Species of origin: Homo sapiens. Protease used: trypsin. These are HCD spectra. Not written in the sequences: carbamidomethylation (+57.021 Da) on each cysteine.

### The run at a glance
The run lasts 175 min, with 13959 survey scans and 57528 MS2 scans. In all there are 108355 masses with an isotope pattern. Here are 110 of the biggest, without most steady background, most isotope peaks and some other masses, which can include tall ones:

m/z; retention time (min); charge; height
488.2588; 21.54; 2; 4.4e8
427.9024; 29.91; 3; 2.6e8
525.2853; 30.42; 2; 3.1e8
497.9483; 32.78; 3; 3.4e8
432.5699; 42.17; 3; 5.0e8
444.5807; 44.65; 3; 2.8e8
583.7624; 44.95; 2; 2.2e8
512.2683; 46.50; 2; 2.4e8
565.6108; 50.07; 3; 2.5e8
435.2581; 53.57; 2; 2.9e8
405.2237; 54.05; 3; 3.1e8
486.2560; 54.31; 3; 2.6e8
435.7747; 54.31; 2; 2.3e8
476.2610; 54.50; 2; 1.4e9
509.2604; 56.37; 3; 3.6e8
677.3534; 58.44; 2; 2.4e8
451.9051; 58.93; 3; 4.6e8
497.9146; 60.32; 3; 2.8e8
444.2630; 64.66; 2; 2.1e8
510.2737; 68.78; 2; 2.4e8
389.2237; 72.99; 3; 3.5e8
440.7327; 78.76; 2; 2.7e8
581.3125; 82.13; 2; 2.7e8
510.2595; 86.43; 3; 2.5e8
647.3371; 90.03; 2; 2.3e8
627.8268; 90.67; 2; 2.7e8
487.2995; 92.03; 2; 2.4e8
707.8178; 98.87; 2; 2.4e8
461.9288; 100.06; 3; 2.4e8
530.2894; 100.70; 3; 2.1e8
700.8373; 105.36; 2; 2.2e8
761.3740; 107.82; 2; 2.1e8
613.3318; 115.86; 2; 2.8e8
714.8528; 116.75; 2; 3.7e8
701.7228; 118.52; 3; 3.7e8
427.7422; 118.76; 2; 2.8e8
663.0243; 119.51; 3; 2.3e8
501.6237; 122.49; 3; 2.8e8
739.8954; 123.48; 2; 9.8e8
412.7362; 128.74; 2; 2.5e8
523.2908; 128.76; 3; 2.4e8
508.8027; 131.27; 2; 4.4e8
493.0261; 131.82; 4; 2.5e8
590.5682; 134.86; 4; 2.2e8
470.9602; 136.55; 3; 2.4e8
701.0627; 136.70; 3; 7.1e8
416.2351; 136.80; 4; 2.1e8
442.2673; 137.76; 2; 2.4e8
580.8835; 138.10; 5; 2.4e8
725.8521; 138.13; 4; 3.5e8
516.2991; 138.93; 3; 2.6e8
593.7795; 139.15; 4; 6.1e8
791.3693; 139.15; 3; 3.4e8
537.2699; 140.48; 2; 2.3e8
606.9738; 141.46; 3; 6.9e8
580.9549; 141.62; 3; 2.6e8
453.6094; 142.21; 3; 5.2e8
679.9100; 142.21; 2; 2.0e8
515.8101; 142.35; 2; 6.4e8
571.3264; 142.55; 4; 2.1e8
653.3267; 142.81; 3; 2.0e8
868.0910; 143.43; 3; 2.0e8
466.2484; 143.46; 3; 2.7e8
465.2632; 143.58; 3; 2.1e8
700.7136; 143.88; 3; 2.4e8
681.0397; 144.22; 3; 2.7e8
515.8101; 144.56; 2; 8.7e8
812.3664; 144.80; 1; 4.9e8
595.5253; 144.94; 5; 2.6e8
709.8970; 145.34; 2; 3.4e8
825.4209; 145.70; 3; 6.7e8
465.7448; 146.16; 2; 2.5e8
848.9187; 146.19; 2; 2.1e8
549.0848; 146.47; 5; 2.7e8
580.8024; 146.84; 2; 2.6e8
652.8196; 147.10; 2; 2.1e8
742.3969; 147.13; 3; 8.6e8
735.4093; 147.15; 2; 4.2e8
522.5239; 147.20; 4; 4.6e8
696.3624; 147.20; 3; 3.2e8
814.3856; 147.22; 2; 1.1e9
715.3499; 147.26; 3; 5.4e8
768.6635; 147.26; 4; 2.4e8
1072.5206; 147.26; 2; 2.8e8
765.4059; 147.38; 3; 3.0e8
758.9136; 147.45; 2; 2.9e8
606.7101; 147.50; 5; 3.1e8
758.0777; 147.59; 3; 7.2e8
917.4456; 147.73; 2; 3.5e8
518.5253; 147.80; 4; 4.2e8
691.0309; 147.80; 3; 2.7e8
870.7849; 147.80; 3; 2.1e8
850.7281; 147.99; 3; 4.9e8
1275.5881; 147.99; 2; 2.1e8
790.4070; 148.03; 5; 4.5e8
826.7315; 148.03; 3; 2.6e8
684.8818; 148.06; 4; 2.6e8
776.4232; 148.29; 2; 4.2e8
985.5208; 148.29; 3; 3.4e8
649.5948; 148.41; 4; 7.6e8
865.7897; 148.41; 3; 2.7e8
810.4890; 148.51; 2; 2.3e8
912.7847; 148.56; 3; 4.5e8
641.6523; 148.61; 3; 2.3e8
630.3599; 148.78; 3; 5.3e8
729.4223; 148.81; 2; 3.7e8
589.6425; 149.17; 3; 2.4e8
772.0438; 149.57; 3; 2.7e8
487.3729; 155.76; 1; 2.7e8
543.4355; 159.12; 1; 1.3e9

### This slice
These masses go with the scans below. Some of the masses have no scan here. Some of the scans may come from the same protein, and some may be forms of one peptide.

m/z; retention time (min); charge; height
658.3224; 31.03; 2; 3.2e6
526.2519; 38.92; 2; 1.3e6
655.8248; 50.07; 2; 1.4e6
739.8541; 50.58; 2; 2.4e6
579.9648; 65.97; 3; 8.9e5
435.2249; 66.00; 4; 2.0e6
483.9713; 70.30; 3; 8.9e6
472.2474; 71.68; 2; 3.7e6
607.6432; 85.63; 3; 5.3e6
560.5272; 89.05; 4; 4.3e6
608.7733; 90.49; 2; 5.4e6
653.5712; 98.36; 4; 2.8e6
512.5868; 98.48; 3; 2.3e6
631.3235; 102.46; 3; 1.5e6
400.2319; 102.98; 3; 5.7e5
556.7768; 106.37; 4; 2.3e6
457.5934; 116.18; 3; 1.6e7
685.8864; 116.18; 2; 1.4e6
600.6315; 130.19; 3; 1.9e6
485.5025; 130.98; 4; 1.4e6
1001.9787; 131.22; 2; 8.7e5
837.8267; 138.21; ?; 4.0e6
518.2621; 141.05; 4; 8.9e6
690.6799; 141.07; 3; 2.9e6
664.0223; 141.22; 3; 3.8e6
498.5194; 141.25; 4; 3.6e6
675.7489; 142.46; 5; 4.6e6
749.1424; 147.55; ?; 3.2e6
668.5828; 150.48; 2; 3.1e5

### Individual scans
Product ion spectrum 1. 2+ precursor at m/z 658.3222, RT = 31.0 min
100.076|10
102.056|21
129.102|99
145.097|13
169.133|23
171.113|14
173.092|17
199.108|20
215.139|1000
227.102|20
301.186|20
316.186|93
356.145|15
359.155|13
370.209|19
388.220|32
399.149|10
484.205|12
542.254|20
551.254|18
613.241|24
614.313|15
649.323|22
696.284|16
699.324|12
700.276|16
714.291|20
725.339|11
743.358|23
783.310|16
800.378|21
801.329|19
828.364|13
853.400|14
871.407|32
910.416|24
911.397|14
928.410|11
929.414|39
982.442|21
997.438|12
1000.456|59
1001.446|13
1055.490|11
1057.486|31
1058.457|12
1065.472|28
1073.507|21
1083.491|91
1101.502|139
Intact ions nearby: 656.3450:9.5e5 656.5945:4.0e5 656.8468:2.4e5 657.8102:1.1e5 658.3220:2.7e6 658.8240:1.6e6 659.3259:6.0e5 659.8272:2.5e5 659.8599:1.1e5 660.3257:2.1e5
Explained peaks: y2 215.139; y3 316.186; b2 173.092; b3 301.186; b4 388.220; b6 614.313; b7 743.358; b8 800.378; b9 871.407; b10 1000.456; b11 1101.502; b11++ 551.254; y1-H2O 100.076; y9-H2O 910.416; y10-H2O 997.438; b4-H2O 370.209; b7-H2O 725.339; b9-H2O 853.400; b10-H2O 982.442; b11-H2O 1083.491; b11-H2O++ 542.254; a2 145.097; a11 1073.507; prec-H2O++ 649.323; internal TP-CO 171.113; internal TP 199.108; internal PE 227.102; internal PEE 356.145; internal GAET 359.155; internal PEEGA 484.205; internal PEEGAE 613.241; immonium E 102.056
Putative IDs:
1. ATKSPEEGAETPV - 99%
Protein: Carbonyl reductase [NADPH] 1 (CBR1, P16152)

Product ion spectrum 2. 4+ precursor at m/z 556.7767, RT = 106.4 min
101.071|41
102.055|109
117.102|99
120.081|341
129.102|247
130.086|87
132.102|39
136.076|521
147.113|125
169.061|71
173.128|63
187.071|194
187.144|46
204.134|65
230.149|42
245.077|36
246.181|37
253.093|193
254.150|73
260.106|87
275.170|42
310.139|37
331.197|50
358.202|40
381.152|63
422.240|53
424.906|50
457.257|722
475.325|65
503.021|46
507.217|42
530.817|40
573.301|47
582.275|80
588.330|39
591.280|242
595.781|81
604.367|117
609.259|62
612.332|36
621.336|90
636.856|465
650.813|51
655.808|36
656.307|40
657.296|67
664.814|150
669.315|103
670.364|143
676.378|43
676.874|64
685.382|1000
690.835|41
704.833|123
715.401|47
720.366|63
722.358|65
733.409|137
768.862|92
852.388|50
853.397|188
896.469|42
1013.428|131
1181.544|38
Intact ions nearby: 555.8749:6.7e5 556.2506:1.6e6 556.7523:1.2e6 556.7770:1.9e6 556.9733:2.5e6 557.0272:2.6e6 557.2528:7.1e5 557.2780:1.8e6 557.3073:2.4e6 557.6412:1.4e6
Explained peaks: y1 147.113; y2 246.181; y4 475.325; y5 604.367; y6 733.409; y7 896.469; b2 253.093; b3 381.152; b5 609.259; b10 1181.544; b10++ 591.280; b11++ 664.814; y1-H2O 129.102; y1-NH3 130.086; y6-H2O 715.401; y6-H2O++ 358.202; b10-H2O++ 582.275; b11-H2O++ 655.808; b11-NH3++ 656.307; immonium Q 101.071; immonium E 102.055; immonium F 120.081; immonium Y 136.076
Putative IDs:
1. DHQLDTRVSEFYEETKVK - 99%
Protein: Probable bifunctional dTTP/UTP pyrophosphatase/methyltransferase protein (ASMTL, O95671)

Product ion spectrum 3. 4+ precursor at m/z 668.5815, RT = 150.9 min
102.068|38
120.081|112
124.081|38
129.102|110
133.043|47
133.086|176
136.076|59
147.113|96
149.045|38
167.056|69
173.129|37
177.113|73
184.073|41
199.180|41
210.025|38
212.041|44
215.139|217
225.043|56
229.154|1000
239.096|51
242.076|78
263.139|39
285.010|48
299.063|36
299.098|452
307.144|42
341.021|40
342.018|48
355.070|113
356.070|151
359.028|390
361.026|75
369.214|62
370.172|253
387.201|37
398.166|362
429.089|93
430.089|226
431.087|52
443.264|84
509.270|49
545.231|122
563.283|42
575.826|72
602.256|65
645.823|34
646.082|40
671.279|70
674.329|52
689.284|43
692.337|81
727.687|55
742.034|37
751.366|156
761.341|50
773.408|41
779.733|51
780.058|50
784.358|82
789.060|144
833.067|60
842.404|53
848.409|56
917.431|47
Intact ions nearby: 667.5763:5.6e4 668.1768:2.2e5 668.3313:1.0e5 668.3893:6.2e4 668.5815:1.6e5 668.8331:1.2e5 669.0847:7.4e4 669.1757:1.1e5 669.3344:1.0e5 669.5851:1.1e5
Explained peaks: none made
Putative IDs: unknown

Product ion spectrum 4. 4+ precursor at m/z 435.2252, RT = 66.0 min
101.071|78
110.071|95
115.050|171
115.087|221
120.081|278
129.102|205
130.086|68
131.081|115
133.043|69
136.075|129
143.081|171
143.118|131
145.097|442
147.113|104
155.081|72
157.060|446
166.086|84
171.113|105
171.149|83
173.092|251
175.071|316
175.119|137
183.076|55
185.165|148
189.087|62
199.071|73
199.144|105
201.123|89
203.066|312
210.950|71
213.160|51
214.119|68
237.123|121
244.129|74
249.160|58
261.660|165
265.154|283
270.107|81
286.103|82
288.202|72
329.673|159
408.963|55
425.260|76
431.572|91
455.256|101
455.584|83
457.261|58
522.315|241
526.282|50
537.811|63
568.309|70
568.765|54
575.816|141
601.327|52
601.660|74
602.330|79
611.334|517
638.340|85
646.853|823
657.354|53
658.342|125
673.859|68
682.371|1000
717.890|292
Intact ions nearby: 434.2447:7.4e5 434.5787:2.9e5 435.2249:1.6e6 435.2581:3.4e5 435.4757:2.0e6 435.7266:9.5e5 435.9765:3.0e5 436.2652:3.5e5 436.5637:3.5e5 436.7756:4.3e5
Explained peaks: y1 175.119; y2 288.202; y3 425.260; y4 522.315; y4++ 261.660; y8++ 526.282; y9++ 575.816; y10++ 611.334; y11++ 646.853; y11+++ 431.572; y12++ 682.371; y13++ 717.890; b2 203.066; y11-NH3++ 638.340; y12-NH3++ 673.859; b3-H2O 286.103; a2 175.071; internal AA-CO 115.087; internal AA 143.081; internal AV-CO 143.118; internal TA-CO 145.097; internal TA-H2O 155.081; internal AV 171.113; internal TA 173.092; internal AAA 214.119; internal TAA 244.129; immonium Q 101.071; immonium H 110.071
Putative IDs:
1. SDTAAAAVRQMNPHIR - 99%
Protein: Ubiquitin-like modifier-activating enzyme 1 (UBA1, P22314)

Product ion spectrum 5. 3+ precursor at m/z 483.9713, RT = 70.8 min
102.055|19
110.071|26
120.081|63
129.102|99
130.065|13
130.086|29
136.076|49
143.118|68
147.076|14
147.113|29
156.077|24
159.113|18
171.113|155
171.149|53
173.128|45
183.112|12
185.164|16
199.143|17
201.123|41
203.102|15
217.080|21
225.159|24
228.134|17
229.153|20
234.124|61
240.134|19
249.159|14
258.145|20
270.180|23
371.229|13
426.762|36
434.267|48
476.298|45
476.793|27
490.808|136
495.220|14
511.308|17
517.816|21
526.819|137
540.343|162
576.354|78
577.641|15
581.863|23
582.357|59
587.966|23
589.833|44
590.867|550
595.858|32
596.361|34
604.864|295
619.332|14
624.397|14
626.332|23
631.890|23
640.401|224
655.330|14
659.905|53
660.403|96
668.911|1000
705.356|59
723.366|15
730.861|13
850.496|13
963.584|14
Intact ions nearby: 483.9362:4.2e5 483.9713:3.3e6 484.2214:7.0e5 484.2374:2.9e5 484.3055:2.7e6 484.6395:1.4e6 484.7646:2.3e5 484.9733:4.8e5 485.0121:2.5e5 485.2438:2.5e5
Explained peaks: y1 147.113; y4 511.308; y5 624.397; y7++ 434.267; y8++ 490.808; y9++ 540.343; y10++ 590.867; y11++ 640.401; y12++ 668.911; b2 171.113; b3 270.180; b4 371.229; y1-H2O 129.102; y1-NH3 130.086; y7-NH3 850.496; y8-NH3 963.584; y10-H2O++ 581.863; y10-NH3++ 582.357; y11-NH3++ 631.890; y12-H2O++ 659.905; y12-NH3++ 660.403; a2 143.118; internal VT-CO 173.128; internal VT-H2O 183.112; internal VT 201.123; internal GVT-H2O 240.134; internal GVT 258.145; immonium H 110.071
Putative IDs:
1. IGVTVLSRIHARK - 99%
Protein: Carbonyl reductase [NADPH] 1 (CBR1, P16152)

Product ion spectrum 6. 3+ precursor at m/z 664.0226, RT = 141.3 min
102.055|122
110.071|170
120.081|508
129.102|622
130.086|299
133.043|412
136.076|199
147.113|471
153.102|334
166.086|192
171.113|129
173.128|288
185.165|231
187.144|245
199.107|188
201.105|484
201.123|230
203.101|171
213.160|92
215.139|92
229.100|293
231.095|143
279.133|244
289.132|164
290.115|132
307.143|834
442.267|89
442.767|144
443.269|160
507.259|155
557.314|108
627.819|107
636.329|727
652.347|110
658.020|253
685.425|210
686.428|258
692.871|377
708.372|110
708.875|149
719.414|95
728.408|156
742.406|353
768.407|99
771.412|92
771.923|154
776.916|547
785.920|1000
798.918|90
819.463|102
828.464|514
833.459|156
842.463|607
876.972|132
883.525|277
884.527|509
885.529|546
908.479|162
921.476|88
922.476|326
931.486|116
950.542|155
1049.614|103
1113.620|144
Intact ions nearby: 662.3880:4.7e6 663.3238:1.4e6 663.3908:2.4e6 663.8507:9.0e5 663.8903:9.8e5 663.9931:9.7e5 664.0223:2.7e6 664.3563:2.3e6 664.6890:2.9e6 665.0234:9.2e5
Explained peaks: y1 147.113; y2 307.143; y4 507.259; y6 719.414; y8 921.476; b10++ 636.329; b11++ 692.871; b12++ 742.406; b13++ 785.920; b14++ 842.463; b15++ 922.476; y1-H2O 129.102; y1-NH3 130.086; y2-H2O 289.132; y2-NH3 290.115; b10-NH3++ 627.819; b13-H2O++ 776.916; b14-H2O++ 833.459; prec-H2O+++ 658.020; immonium E 102.055; immonium C(cam) 133.043
Putative IDs:
1. QIRLCRELSDLVSICK - 99%
Protein: Inactive phospholipase C-like protein 1 (PLCL1, Q15111)

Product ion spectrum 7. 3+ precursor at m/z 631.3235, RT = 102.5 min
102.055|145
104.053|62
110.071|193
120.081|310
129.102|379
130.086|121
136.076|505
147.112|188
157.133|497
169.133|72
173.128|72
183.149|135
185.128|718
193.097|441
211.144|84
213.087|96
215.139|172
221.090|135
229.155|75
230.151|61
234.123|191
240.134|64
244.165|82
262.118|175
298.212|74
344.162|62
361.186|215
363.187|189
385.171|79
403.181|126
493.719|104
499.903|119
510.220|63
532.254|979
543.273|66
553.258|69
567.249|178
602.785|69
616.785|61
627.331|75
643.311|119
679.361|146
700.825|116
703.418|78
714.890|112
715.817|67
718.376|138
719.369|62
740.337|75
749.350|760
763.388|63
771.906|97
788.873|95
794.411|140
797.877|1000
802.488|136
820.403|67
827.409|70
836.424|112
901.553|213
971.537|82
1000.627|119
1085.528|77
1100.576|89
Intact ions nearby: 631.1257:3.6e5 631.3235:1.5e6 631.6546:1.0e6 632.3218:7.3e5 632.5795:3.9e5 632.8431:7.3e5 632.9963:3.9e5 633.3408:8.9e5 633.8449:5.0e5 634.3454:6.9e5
Explained peaks: y1 147.112; y3 363.187; y10 1085.528; y10++ 543.273; y12++ 643.311; y13++ 700.825; y14++ 749.350; y15++ 797.877; y15+++ 532.254; b2 185.128; b3 298.212; y1-H2O 129.102; y1-NH3 130.086; y6-H2O 719.369; y15-H2O++ 788.873; a2 157.133; internal LP-CO 183.149; internal LP 211.144; internal PD 213.087; internal PPDAE 510.220; immonium E 102.055; immonium H 110.071; immonium F 120.081
Putative IDs:
1. ALLPPDAEGPHGQFVSEK - 99%
Protein: Carbonyl reductase [NADPH] 1 (CBR1, P16152)

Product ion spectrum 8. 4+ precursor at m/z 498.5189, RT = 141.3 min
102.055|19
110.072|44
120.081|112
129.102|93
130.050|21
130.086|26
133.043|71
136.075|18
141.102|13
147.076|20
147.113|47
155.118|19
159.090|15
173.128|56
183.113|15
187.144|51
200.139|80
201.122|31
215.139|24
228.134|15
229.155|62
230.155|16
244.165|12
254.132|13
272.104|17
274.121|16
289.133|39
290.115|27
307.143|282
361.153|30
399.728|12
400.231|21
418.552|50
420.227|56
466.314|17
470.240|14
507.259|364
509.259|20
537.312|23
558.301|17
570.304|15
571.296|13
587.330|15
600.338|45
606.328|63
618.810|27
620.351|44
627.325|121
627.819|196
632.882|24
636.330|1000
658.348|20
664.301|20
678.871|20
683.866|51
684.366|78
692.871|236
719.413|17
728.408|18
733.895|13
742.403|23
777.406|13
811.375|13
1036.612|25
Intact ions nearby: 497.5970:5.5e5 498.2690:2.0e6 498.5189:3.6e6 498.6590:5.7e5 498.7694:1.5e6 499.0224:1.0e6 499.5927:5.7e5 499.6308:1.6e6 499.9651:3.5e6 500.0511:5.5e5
Explained peaks: y1 147.113; y2 307.143; y3 420.227; y4 507.259; y4++ 254.132; y5 606.328; y6 719.413; b10++ 636.330; b11++ 692.871; b12++ 742.403; y1-H2O 129.102; y1-NH3 130.086; y2-H2O 289.133; y2-NH3 290.115; b7-NH3++ 470.240; b9-NH3++ 570.304; b10-H2O++ 627.325; b10-NH3++ 627.819; b11-H2O++ 683.866; b12-NH3++ 733.895; b13-NH3++ 777.406; internal LS-CO 173.128; internal LS-H2O 183.113; internal LS 201.122; internal LC 274.121; internal SIC 361.153; immonium E 102.055; immonium C(cam) 133.043; b11-H2O++ isotope 684.366
Putative IDs:
1. QIRLCRELSDLVSICK at M+1 - 90%
Protein: Inactive phospholipase C-like protein 1 (PLCL1, Q15111)

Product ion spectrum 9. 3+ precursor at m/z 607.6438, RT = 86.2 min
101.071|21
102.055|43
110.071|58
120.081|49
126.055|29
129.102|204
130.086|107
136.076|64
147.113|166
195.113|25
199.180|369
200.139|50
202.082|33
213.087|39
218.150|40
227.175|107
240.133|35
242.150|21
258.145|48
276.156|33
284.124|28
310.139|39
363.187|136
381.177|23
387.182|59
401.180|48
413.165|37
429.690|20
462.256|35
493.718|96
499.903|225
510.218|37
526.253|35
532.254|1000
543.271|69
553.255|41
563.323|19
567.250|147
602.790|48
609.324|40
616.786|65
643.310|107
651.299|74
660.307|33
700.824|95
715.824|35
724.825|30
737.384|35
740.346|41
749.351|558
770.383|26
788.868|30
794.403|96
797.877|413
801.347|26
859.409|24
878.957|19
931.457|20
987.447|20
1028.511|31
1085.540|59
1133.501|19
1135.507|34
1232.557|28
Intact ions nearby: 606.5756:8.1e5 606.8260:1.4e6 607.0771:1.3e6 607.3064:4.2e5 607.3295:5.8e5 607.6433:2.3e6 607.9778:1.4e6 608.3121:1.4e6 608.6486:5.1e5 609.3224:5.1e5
Against scan 7, this peptide measures about 71.04 Da lighter. The peaks in common include that scan's y3, y10, y10++, y12++, y13++, y14++, y15++ and y15+++. Shifted by that mass: that scan's b3 to 227.175 (b2 here).
Explained peaks: y1 147.113; y2 276.156; y3 363.187; y4 462.256; y5 609.324; y6 737.384; y7 794.403; y8 931.457; y9 1028.511; y10 1085.540; y10++ 543.271; y12++ 643.310; y13++ 700.824; y14++ 749.351; y14+++ 499.903; y15++ 797.877; y15+++ 532.254; b2 227.175; y1-H2O 129.102; y1-NH3 130.086; y2-H2O 258.145; y14-H2O++ 740.346; y15-H2O++ 788.868; a2 199.180; internal PP 195.113; internal PD 213.087; internal PDA 284.124; internal PPD 310.139; internal PPDA 381.177; internal PDAE 413.165; internal PPDAE 510.218; immonium Q 101.071; immonium E 102.055; immonium H 110.071; immonium F 120.081
Putative IDs:
1. LLPPDAEGPHGQFVSEK - 99%
Protein: Carbonyl reductase [NADPH] 1 (CBR1, P16152)

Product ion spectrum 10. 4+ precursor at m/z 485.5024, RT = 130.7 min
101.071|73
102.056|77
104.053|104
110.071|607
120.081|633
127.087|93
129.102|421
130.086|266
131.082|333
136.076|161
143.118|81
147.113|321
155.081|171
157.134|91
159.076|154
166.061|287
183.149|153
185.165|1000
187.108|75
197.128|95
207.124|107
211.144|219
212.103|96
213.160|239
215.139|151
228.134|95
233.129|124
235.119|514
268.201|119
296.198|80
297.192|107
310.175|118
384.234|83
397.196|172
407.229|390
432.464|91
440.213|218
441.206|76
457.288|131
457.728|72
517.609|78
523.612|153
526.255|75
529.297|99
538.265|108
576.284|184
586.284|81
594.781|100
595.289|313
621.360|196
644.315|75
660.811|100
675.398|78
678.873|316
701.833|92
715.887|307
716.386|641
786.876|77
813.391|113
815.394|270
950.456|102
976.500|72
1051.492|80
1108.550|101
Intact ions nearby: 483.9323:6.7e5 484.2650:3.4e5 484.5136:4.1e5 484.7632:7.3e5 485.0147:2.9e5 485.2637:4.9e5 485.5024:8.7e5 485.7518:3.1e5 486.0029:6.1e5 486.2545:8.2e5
Explained peaks: y1 147.113; y2 310.175; y3 407.229; y4 538.265; y6 813.391; y7 950.456; y8 1051.492; y8++ 526.255; y9++ 594.781; y10++ 644.315; y11++ 701.833; y13++ 786.876; y14++ 815.394; y15+++ 576.284; y15++++ 432.464; b2 213.160; y1-H2O 129.102; y1-NH3 130.086; a2 185.165; internal PG-CO 127.087; internal PG 155.081; internal IP-CO 183.149; internal IP 211.144; internal PGG 212.103; internal GGI 228.134; internal PGGID 440.213; immonium Q 101.071; immonium M 104.053; immonium H 110.071; immonium F 120.081; immonium Y 136.076
Putative IDs:
1. VIPGGIDVHTHFQMPYK - 99%
Protein: Dihydropyrimidinase-related protein 3 (DPYSL3, Q14195)

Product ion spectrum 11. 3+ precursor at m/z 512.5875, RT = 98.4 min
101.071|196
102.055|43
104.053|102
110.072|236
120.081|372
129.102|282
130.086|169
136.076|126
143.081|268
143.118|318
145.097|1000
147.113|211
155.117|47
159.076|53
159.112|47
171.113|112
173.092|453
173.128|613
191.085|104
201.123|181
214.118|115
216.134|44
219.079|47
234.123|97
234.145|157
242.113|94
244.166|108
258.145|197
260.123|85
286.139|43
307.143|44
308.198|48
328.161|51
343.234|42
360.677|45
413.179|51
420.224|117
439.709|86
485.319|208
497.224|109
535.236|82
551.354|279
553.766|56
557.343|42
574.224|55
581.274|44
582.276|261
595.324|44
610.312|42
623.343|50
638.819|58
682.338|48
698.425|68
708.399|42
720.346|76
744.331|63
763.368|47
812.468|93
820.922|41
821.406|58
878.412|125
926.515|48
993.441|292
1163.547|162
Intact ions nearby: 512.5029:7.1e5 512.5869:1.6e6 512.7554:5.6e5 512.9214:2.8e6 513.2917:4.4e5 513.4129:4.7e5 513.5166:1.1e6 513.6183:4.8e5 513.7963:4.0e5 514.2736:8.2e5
Explained peaks: y1 147.113; y2 234.145; y3 420.224; y5 720.346; y5++ 360.677; y7 878.412; y7++ 439.709; y8 993.441; y8++ 497.224; y9++ 553.766; y10 1163.547; y10++ 582.276; y11++ 638.819; y12++ 682.338; b2 173.092; b3 260.123; y1-H2O 129.102; y1-NH3 130.086; y2-H2O 216.134; b3-H2O 242.113; a2 145.097; internal LG-CO 143.118; internal AS 159.076; internal LG 171.113; internal SL-CO 173.128; internal SL 201.123; internal SLG 258.145; internal GID 286.139; immonium H 110.072; immonium Y 136.076
Putative IDs:
1. TASLGIDGTHYWSK - 99%
Protein: Dihydropyrimidinase-related protein 3 (DPYSL3, Q14195)

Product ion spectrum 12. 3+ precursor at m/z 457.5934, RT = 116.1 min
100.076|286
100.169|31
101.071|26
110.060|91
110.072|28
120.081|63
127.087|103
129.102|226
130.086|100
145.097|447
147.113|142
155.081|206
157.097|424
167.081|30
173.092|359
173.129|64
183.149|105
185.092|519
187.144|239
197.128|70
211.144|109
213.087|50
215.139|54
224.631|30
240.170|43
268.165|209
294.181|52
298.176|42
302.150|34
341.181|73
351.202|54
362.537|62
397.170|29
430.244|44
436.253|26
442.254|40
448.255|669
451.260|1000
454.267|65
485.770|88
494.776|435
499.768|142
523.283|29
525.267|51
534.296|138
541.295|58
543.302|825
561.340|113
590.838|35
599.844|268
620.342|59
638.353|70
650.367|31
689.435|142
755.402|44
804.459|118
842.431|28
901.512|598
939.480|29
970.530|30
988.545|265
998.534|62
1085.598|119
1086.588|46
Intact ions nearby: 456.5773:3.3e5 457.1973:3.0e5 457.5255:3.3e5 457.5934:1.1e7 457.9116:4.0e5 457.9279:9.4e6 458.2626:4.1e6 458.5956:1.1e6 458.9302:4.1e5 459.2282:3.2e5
Explained peaks: y1 147.113; y2 294.181; y3 351.202; y4 448.255; y4++ 224.631; y5 561.340; y6 689.435; y7 804.459; y8 901.512; y8++ 451.260; y9 988.545; y9++ 494.776; y10 1085.598; y10++ 543.302; y10+++ 362.537; y11++ 599.844; y12++ 650.367; b2 173.092; y1-H2O 129.102; y1-NH3 130.086; y4-H2O 430.244; y8-H2O++ 442.254; y9-H2O 970.530; y9-H2O++ 485.770; y10-H2O++ 534.296; y11-H2O++ 590.838; b2-H2O 155.081; b3-H2O 268.165; a2 145.097; internal PS-CO 157.097; internal PS-H2O 167.081; internal LP-CO 183.149; internal PS 185.092; internal TL-CO 187.144; internal TL-H2O 197.128; internal LP 211.144; internal PD 213.087; internal TL 215.139; internal LPS 298.176; internal PGF 302.150; internal PDK 341.181; internal PSPD 397.170; internal PDKL 454.267; internal PSPDK 525.267; internal PSPDKL 638.353; immonium F 120.081
Putative IDs:
1. ATLPSPDKLPGFK - 99%
Protein: Ubiquitin-like modifier-activating enzyme 1 (UBA1, P22314)

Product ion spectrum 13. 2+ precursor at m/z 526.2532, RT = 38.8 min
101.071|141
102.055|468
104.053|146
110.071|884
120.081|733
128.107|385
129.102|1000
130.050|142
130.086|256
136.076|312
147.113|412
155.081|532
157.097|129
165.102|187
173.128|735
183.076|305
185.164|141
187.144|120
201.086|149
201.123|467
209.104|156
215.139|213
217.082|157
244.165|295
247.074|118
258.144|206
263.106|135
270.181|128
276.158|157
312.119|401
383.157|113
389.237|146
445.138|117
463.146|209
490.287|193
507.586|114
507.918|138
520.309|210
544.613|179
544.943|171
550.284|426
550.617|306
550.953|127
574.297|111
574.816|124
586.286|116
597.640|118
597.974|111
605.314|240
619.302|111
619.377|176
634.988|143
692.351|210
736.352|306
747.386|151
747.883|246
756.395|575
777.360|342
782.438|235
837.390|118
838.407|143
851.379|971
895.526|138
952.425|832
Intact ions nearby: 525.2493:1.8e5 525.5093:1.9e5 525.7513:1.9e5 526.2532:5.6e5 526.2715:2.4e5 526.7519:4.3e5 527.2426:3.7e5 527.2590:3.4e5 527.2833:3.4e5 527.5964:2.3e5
Explained peaks: y1 147.113; y2 276.158; y3 389.237; y4 490.287; y5 605.314; y6 736.352; y7 851.379; y8 952.425; b2 201.123; y1-H2O 129.102; y1-NH3 130.086; y2-H2O 258.144; a2 173.128; internal TDMD 463.146; immonium E 102.055; immonium M 104.053
Putative IDs:
1. VTDMDTIEK - 99%
Protein: Ubiquitin-like modifier-activating enzyme 1 (UBA1, P22314)

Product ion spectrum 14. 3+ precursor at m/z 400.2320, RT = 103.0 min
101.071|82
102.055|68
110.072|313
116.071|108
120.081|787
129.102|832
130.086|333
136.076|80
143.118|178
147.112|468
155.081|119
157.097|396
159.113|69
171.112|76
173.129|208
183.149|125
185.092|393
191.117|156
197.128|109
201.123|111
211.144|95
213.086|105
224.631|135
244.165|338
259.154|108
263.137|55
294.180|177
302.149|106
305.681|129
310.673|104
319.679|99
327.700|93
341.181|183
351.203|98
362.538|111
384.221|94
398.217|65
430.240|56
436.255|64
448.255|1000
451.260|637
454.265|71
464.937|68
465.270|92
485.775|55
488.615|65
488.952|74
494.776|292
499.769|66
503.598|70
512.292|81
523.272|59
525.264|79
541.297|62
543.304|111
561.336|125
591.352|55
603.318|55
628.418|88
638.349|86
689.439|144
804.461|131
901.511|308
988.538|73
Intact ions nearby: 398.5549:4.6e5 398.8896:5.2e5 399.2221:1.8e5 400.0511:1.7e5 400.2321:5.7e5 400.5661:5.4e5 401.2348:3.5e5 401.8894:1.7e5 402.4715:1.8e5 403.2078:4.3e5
Relative to scan 12, the neutral mass is about 172.08 Da lighter. Shared peaks include that scan's y6, y7, y8, y8++, y9, y9++, y10++ and y10+++.
Explained peaks: y1 147.112; y2 294.180; y3 351.203; y4 448.255; y4++ 224.631; y5 561.336; y6 689.439; y7 804.461; y8 901.511; y8++ 451.260; y9 988.538; y9++ 494.776; y10++ 543.304; y10+++ 362.538; b2 211.144; b6 638.349; b6++ 319.679; y1-H2O 129.102; y1-NH3 130.086; y9-H2O++ 485.775; b6-H2O++ 310.673; a2 183.149; internal PG 155.081; internal PS-CO 157.097; internal PS 185.092; internal PD 213.086; internal PGF 302.149; internal PDK 341.181; internal PDKL 454.265; internal PSPDK 525.264; immonium F 120.081
Putative IDs:
1. LPSPDKLPGFK - 99%
Protein: Ubiquitin-like modifier-activating enzyme 1 (UBA1, P22314)

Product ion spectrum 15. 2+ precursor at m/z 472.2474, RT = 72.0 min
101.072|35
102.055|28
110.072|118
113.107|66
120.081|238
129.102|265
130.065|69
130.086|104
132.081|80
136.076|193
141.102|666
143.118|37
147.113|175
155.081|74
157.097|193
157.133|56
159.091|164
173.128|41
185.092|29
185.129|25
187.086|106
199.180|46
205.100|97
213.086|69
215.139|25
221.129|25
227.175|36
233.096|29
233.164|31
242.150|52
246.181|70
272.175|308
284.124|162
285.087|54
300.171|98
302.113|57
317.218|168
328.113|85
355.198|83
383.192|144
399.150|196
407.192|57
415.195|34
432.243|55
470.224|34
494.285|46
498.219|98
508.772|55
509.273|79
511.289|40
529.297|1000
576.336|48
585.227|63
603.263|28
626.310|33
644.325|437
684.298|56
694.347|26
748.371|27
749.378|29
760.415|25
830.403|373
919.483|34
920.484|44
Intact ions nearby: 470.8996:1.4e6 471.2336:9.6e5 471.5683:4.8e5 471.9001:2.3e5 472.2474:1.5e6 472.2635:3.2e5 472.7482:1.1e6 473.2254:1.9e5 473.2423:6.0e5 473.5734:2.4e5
Explained peaks: y1 147.113; y2 246.181; y3 317.218; y4 432.243; y5 529.297; y6 644.325; y7 830.403; b2 300.171; b3 415.195; y1-H2O 129.102; y1-NH3 130.086; y5-H2O 511.289; y6-H2O 626.310; y7-NH3++ 407.192; a2 272.175; internal DP-CO 185.092; internal DP 213.086; internal PDA 284.124; internal WD 302.113; internal DPD 328.113; internal PDAV 383.192; internal DPDA 399.150; immonium W 159.091
Putative IDs:
1. IWDPDAVK - 99%
Protein: Dihydropyrimidinase-related protein 3 (DPYSL3, Q14195)

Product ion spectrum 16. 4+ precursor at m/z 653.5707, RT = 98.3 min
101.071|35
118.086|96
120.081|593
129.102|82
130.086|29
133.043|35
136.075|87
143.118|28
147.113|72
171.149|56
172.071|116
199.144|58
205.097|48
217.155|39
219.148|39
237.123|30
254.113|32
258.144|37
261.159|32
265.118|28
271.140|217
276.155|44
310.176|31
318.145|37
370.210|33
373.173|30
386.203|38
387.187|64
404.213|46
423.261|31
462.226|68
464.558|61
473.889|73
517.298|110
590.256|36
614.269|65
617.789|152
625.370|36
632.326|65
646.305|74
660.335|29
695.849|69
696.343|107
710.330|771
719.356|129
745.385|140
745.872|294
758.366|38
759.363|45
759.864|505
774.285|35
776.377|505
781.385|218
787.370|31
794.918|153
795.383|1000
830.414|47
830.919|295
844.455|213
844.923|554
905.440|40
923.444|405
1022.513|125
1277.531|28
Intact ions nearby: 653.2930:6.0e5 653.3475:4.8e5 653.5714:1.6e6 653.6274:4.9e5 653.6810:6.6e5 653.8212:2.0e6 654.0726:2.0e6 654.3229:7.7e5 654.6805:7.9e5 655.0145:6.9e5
Explained peaks: y1 147.113; y2 276.155; y3 404.213; y4 517.298; y5 632.326; y6 719.356; y7 776.377; y8 923.444; y8++ 462.226; y9 1022.513; b9++ 617.789; b10++ 646.305; b11++ 710.330; b11+++ 473.889; b12++ 759.864; b13++ 795.383; b14++ 844.923; y1-H2O 129.102; y1-NH3 130.086; y2-H2O 258.144; y3-H2O 386.203; y3-NH3 387.187; y7-H2O 758.366; y8-H2O 905.440; a1 133.043; internal FG 205.097; internal GSDL 373.173; immonium Q 101.071; immonium F 120.081; immonium Y 136.075
Putative IDs:
1. CLQRQNRYDGQVAVFGSDLQEK - 99%
Protein: Ubiquitin-like modifier-activating enzyme 1 (UBA1, P22314)

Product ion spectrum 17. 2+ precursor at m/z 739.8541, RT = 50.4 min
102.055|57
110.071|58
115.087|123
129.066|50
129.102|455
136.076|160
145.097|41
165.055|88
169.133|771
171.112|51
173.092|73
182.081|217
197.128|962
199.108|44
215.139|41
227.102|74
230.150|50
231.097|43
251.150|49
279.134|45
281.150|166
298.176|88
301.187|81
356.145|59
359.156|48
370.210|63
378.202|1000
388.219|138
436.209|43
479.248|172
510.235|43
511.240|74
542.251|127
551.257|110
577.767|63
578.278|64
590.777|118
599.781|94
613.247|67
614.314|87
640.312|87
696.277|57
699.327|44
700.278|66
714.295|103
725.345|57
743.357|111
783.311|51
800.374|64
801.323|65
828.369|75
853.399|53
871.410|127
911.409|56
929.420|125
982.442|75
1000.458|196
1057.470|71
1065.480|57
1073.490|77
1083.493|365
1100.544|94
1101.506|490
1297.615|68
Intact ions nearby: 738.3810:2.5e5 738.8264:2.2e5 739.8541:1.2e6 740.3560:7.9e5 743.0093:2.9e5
Relative to scan 1, the neutral mass is about 163.06 Da heavier. Recurring here: that scan's b4, b6, b7, b8, b9, b10, b11 and b11++. Moved by the same mass: scan 1's y2 to 378.202 (y3 here), y3 to 479.248 (y4 here).
Explained peaks: y1 182.081; y2 281.150; y3 378.202; y4 479.248; b2 173.092; b3 301.187; b4 388.219; b6 614.314; b7 743.357; b8 800.374; b9 871.410; b9++ 436.209; b10 1000.458; b11 1101.506; b11++ 551.257; b12++ 599.781; b13 1297.615; b4-H2O 370.210; b7-H2O 725.345; b9-H2O 853.399; b10-H2O 982.442; b11-H2O 1083.493; b11-H2O++ 542.251; b12-H2O++ 590.777; b13-H2O++ 640.312; a2 145.097; internal GA 129.066; internal PV-CO 169.133; internal TP-CO 171.112; internal PV 197.128; internal TP 199.108; internal PE 227.102; internal TK 230.150; internal ET 231.097; internal TPV 298.176; internal PEE 356.145; internal GAET 359.156; internal PEEGAE 613.247; immonium E 102.055; immonium Y 136.076
Putative IDs:
1. ATKSPEEGAETPVY - 99%
Protein: Carbonyl reductase [NADPH] 1 (CBR1, P16152)

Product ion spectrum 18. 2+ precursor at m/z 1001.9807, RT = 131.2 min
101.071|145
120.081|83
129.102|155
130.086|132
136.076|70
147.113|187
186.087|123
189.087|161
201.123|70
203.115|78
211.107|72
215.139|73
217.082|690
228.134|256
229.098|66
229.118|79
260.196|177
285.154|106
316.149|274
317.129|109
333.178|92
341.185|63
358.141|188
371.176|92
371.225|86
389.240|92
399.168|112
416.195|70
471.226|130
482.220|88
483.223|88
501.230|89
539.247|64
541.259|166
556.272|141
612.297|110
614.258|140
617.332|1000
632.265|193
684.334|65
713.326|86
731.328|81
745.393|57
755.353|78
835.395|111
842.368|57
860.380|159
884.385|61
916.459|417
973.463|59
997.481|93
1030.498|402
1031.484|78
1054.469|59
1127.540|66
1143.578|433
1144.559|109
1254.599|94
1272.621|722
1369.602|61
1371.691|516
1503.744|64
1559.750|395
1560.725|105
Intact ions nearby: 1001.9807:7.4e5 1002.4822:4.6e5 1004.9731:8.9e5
Explained peaks: y1 147.113; y2 260.196; y3 389.240; y5 617.332; y6 745.393; y8 916.459; y9 1030.498; y10 1143.578; y11 1272.621; y12 1371.691; y14 1559.750; b2 217.082; b3 316.149; b5 501.230; b6 632.265; b8 860.380; b9 973.463; y1-H2O 129.102; y1-NH3 130.086; y3-H2O 371.225; y15-H2O++ 835.395; b5-H2O 483.223; b6-H2O 614.258; b7-H2O 713.326; b8-H2O 842.368; b13-NH3 1369.602; a2 189.087; internal QG 186.087; internal EV-CO 201.123; internal EV-H2O 211.107; internal VQ 228.134; internal EV 229.118; internal VQG 285.154; internal QGM 317.129; internal PME 358.141; internal VQGM 416.195; internal PMEI 471.226; immonium Q 101.071
Putative IDs:
1. SEVQGMVELNGNQPMEIK - 99%
Protein: Ubiquitin-like modifier-activating enzyme 1 (UBA1, P22314)

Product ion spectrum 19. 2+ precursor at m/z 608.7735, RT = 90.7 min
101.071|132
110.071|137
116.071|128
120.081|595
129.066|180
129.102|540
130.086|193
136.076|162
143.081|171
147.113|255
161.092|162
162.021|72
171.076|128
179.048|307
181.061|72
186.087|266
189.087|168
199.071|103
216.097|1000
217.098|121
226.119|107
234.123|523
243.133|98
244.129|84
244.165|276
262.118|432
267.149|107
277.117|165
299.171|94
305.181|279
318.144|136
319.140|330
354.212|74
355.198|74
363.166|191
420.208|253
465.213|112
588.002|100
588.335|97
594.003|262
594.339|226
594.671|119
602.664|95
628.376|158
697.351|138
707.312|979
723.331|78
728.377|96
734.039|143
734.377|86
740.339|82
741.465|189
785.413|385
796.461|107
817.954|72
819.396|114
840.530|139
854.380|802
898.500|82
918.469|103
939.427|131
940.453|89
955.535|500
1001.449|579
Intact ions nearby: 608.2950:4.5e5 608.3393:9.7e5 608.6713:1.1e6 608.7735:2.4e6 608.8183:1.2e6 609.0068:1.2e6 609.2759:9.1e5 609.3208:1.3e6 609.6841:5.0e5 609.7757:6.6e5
Explained peaks: y1 179.048; y6 707.312; y7 854.380; y8 1001.449; b2 216.097; b3 363.166; b8 939.427; b2-NH3 199.071; immonium F 120.081
Putative IDs:
1. TNFFGTRDVC - 99%
Protein: Carbonyl reductase [NADPH] 1 (CBR1, P16152)

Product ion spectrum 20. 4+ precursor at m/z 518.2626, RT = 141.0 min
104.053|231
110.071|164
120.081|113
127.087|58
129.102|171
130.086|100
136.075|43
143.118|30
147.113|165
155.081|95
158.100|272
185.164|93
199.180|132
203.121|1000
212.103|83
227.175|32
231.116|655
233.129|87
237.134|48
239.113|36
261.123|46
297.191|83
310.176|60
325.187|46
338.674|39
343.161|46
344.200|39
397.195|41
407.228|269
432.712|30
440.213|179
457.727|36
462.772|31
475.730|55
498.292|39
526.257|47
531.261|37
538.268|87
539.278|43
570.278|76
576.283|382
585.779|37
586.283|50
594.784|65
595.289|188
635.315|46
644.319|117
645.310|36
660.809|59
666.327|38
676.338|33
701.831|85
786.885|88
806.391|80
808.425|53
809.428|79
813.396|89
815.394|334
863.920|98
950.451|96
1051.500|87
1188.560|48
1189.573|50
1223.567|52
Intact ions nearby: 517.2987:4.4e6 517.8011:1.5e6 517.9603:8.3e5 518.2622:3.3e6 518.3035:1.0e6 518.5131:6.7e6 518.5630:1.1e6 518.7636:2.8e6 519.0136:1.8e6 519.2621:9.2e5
Against scan 10, this peptide measures about 131.04 Da heavier. The peaks in common include that scan's y8, y8++, y9++, y10++, y11++, y13++, y14++ and y15+++. Moved by the same mass: scan 10's b2 to 344.200 (b3 here).
Explained peaks: y1 147.113; y2 310.176; y3 407.228; y4 538.268; y5 666.327; y6 813.396; y7 950.451; y7++ 475.730; y8 1051.500; y8++ 526.257; y9 1188.560; y9++ 594.784; y10++ 644.319; y11++ 701.831; y13++ 786.885; y14++ 815.394; y15++ 863.920; y15+++ 576.283; b2 231.116; b3 344.200; y1-H2O 129.102; y1-NH3 130.086; y4-NH3++ 261.123; y9-H2O++ 585.779; y10-H2O++ 635.315; y14-H2O++ 806.391; a2 203.121; internal PG-CO 127.087; internal PG 155.081; internal PGG 212.103; internal VH 237.134; internal HT 239.113; internal IPGG 325.187; internal GGID 343.161; internal PGGID 440.213; internal PGGIDV 539.278; immonium M 104.053; immonium H 110.071; immonium F 120.081; immonium Y 136.075; y9-H2O++ isotope 586.283; y9 isotope 1189.573
Putative IDs:
1. MVIPGGIDVHTHFQMPYK - 99%
Protein: Dihydropyrimidinase-related protein 3 (DPYSL3, Q14195)

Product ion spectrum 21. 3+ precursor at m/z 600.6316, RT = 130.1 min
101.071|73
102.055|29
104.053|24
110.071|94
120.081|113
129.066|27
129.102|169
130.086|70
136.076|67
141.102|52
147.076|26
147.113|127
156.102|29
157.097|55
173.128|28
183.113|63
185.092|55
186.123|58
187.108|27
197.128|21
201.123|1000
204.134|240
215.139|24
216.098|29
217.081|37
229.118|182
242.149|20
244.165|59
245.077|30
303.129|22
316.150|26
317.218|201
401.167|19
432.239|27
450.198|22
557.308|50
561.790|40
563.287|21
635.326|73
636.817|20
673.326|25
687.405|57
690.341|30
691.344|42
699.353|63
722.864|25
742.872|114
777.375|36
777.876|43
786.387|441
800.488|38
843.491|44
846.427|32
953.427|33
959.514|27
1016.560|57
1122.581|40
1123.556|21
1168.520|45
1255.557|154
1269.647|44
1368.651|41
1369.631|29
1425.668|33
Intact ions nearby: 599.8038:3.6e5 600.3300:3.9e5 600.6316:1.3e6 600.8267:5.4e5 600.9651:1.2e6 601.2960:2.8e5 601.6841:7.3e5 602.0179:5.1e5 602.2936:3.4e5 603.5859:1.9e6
Explained peaks: y1 147.113; y2 204.134; y3 317.218; y7 846.427; y8 959.514; y9 1122.581; y9++ 561.790; y10 1269.647; y10++ 635.326; y11++ 699.353; y12++ 742.872; y13++ 786.387; b2 229.118; b3 316.150; b11 1368.651; y1-H2O 129.102; y1-NH3 130.086; y2-H2O 186.123; y2-NH3 187.108; y13-H2O++ 777.375; y13-NH3++ 777.876; a2 201.123; internal SQ 216.098; internal ED-CO 217.081; internal ED 245.077; internal SSQ 303.129; internal SSQF 450.198; immonium Q 101.071; immonium E 102.055; immonium F 120.081; immonium Y 136.076
Putative IDs:
1. DLSSQFYLREEDIGK - 99%
Protein: Ubiquitin-like modifier-activating enzyme 1 (UBA1, P22314)

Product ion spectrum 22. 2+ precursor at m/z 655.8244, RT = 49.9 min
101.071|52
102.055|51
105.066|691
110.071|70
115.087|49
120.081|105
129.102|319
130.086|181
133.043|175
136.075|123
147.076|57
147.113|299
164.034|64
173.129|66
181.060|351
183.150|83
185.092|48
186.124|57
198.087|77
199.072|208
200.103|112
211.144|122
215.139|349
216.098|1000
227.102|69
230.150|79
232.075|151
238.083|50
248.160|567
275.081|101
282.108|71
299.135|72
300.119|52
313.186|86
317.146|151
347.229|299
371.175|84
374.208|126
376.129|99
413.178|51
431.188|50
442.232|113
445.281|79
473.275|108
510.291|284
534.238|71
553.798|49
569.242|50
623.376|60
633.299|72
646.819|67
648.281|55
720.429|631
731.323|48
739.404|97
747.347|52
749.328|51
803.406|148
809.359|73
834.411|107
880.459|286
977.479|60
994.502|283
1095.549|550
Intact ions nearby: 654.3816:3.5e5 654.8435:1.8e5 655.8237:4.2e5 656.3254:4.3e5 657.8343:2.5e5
Explained peaks: y1 147.113; y2 248.160; y3 347.229; y4 510.291; y5 623.376; y6 720.429; y7 880.459; y8 994.502; y9 1095.549; b2 216.098; b3 317.146; b4 431.188; y1-H2O 129.102; y1-NH3 130.086; y2-H2O 230.150; y8-NH3 977.479; b2-H2O 198.087; b2-NH3 199.072; b3-H2O 299.135; b3-NH3 300.119; b4-H2O 413.178; prec-H2O++ 646.819; internal PL-CO 183.150; internal PL 211.144; internal NC 275.081; internal CPL 371.175; internal PLY 374.208; internal TNC 376.129; internal PLYV 473.275; internal CPLY 534.238; immonium Q 101.071; immonium C(cam) 133.043; immonium Y 136.075
Putative IDs:
1. SQTNCPLYVTK - 99%
Protein: Dihydropyrimidinase-related protein 3 (DPYSL3, Q14195)

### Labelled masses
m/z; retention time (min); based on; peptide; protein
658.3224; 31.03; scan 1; ATKSPEEGAETPV; CBR1
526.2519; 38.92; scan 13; VTDMDTIEK; UBA1
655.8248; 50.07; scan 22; SQTNCPLYVTK; DPYSL3
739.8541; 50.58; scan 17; ATKSPEEGAETPVY; CBR1
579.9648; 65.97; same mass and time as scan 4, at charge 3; SDTAAAAVRQMNPHIR; UBA1
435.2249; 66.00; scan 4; SDTAAAAVRQMNPHIR; UBA1
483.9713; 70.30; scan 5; IGVTVLSRIHARK; CBR1
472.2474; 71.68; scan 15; IWDPDAVK; DPYSL3
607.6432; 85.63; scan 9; LLPPDAEGPHGQFVSEK; CBR1
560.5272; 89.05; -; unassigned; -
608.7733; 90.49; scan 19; TNFFGTRDVC; CBR1
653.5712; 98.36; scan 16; CLQRQNRYDGQVAVFGSDLQEK; UBA1
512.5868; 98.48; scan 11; TASLGIDGTHYWSK; DPYSL3
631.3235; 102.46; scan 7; ALLPPDAEGPHGQFVSEK; CBR1
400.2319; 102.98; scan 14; LPSPDKLPGFK; UBA1
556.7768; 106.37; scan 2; DHQLDTRVSEFYEETKVK; ASMTL
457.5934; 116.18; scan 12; ATLPSPDKLPGFK; UBA1
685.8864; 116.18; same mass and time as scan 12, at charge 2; ATLPSPDKLPGFK; UBA1
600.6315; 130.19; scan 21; DLSSQFYLREEDIGK; UBA1
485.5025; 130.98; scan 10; VIPGGIDVHTHFQMPYK; DPYSL3
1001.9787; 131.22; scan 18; SEVQGMVELNGNQPMEIK; UBA1
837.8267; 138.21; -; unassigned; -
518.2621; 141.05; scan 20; MVIPGGIDVHTHFQMPYK; DPYSL3
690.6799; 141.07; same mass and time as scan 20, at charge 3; MVIPGGIDVHTHFQMPYK; DPYSL3
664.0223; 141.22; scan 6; QIRLCRELSDLVSICK; PLCL1
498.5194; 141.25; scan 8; QIRLCRELSDLVSICK at M+1; PLCL1
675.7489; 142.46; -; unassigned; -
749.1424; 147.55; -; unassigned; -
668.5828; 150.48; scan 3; unassigned; -

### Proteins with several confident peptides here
- Scans 1, 5, 7, 9, 17 and 19: 6 peptides of Carbonyl reductase [NADPH] 1 (CBR1, P16152). These scans cover residues 113-122, 199-211, 240-253 and 255-272 of its 277 residues.
- Scans 4, 12, 13, 14, 16, 18 and 21: 7 peptides of Ubiquitin-like modifier-activating enzyme 1 (UBA1, P22314). These scans cover residues 111-125, 251-268, 444-465, 502-510, 529-544 and 831-843 of its 1058 residues.
- Scans 10, 11, 15, 20 and 22: 5 peptides of Dihydropyrimidinase-related protein 3 (DPYSL3, Q14195). These scans cover residues 64-81, 244-254, 280-293 and 411-418 of its 570 residues.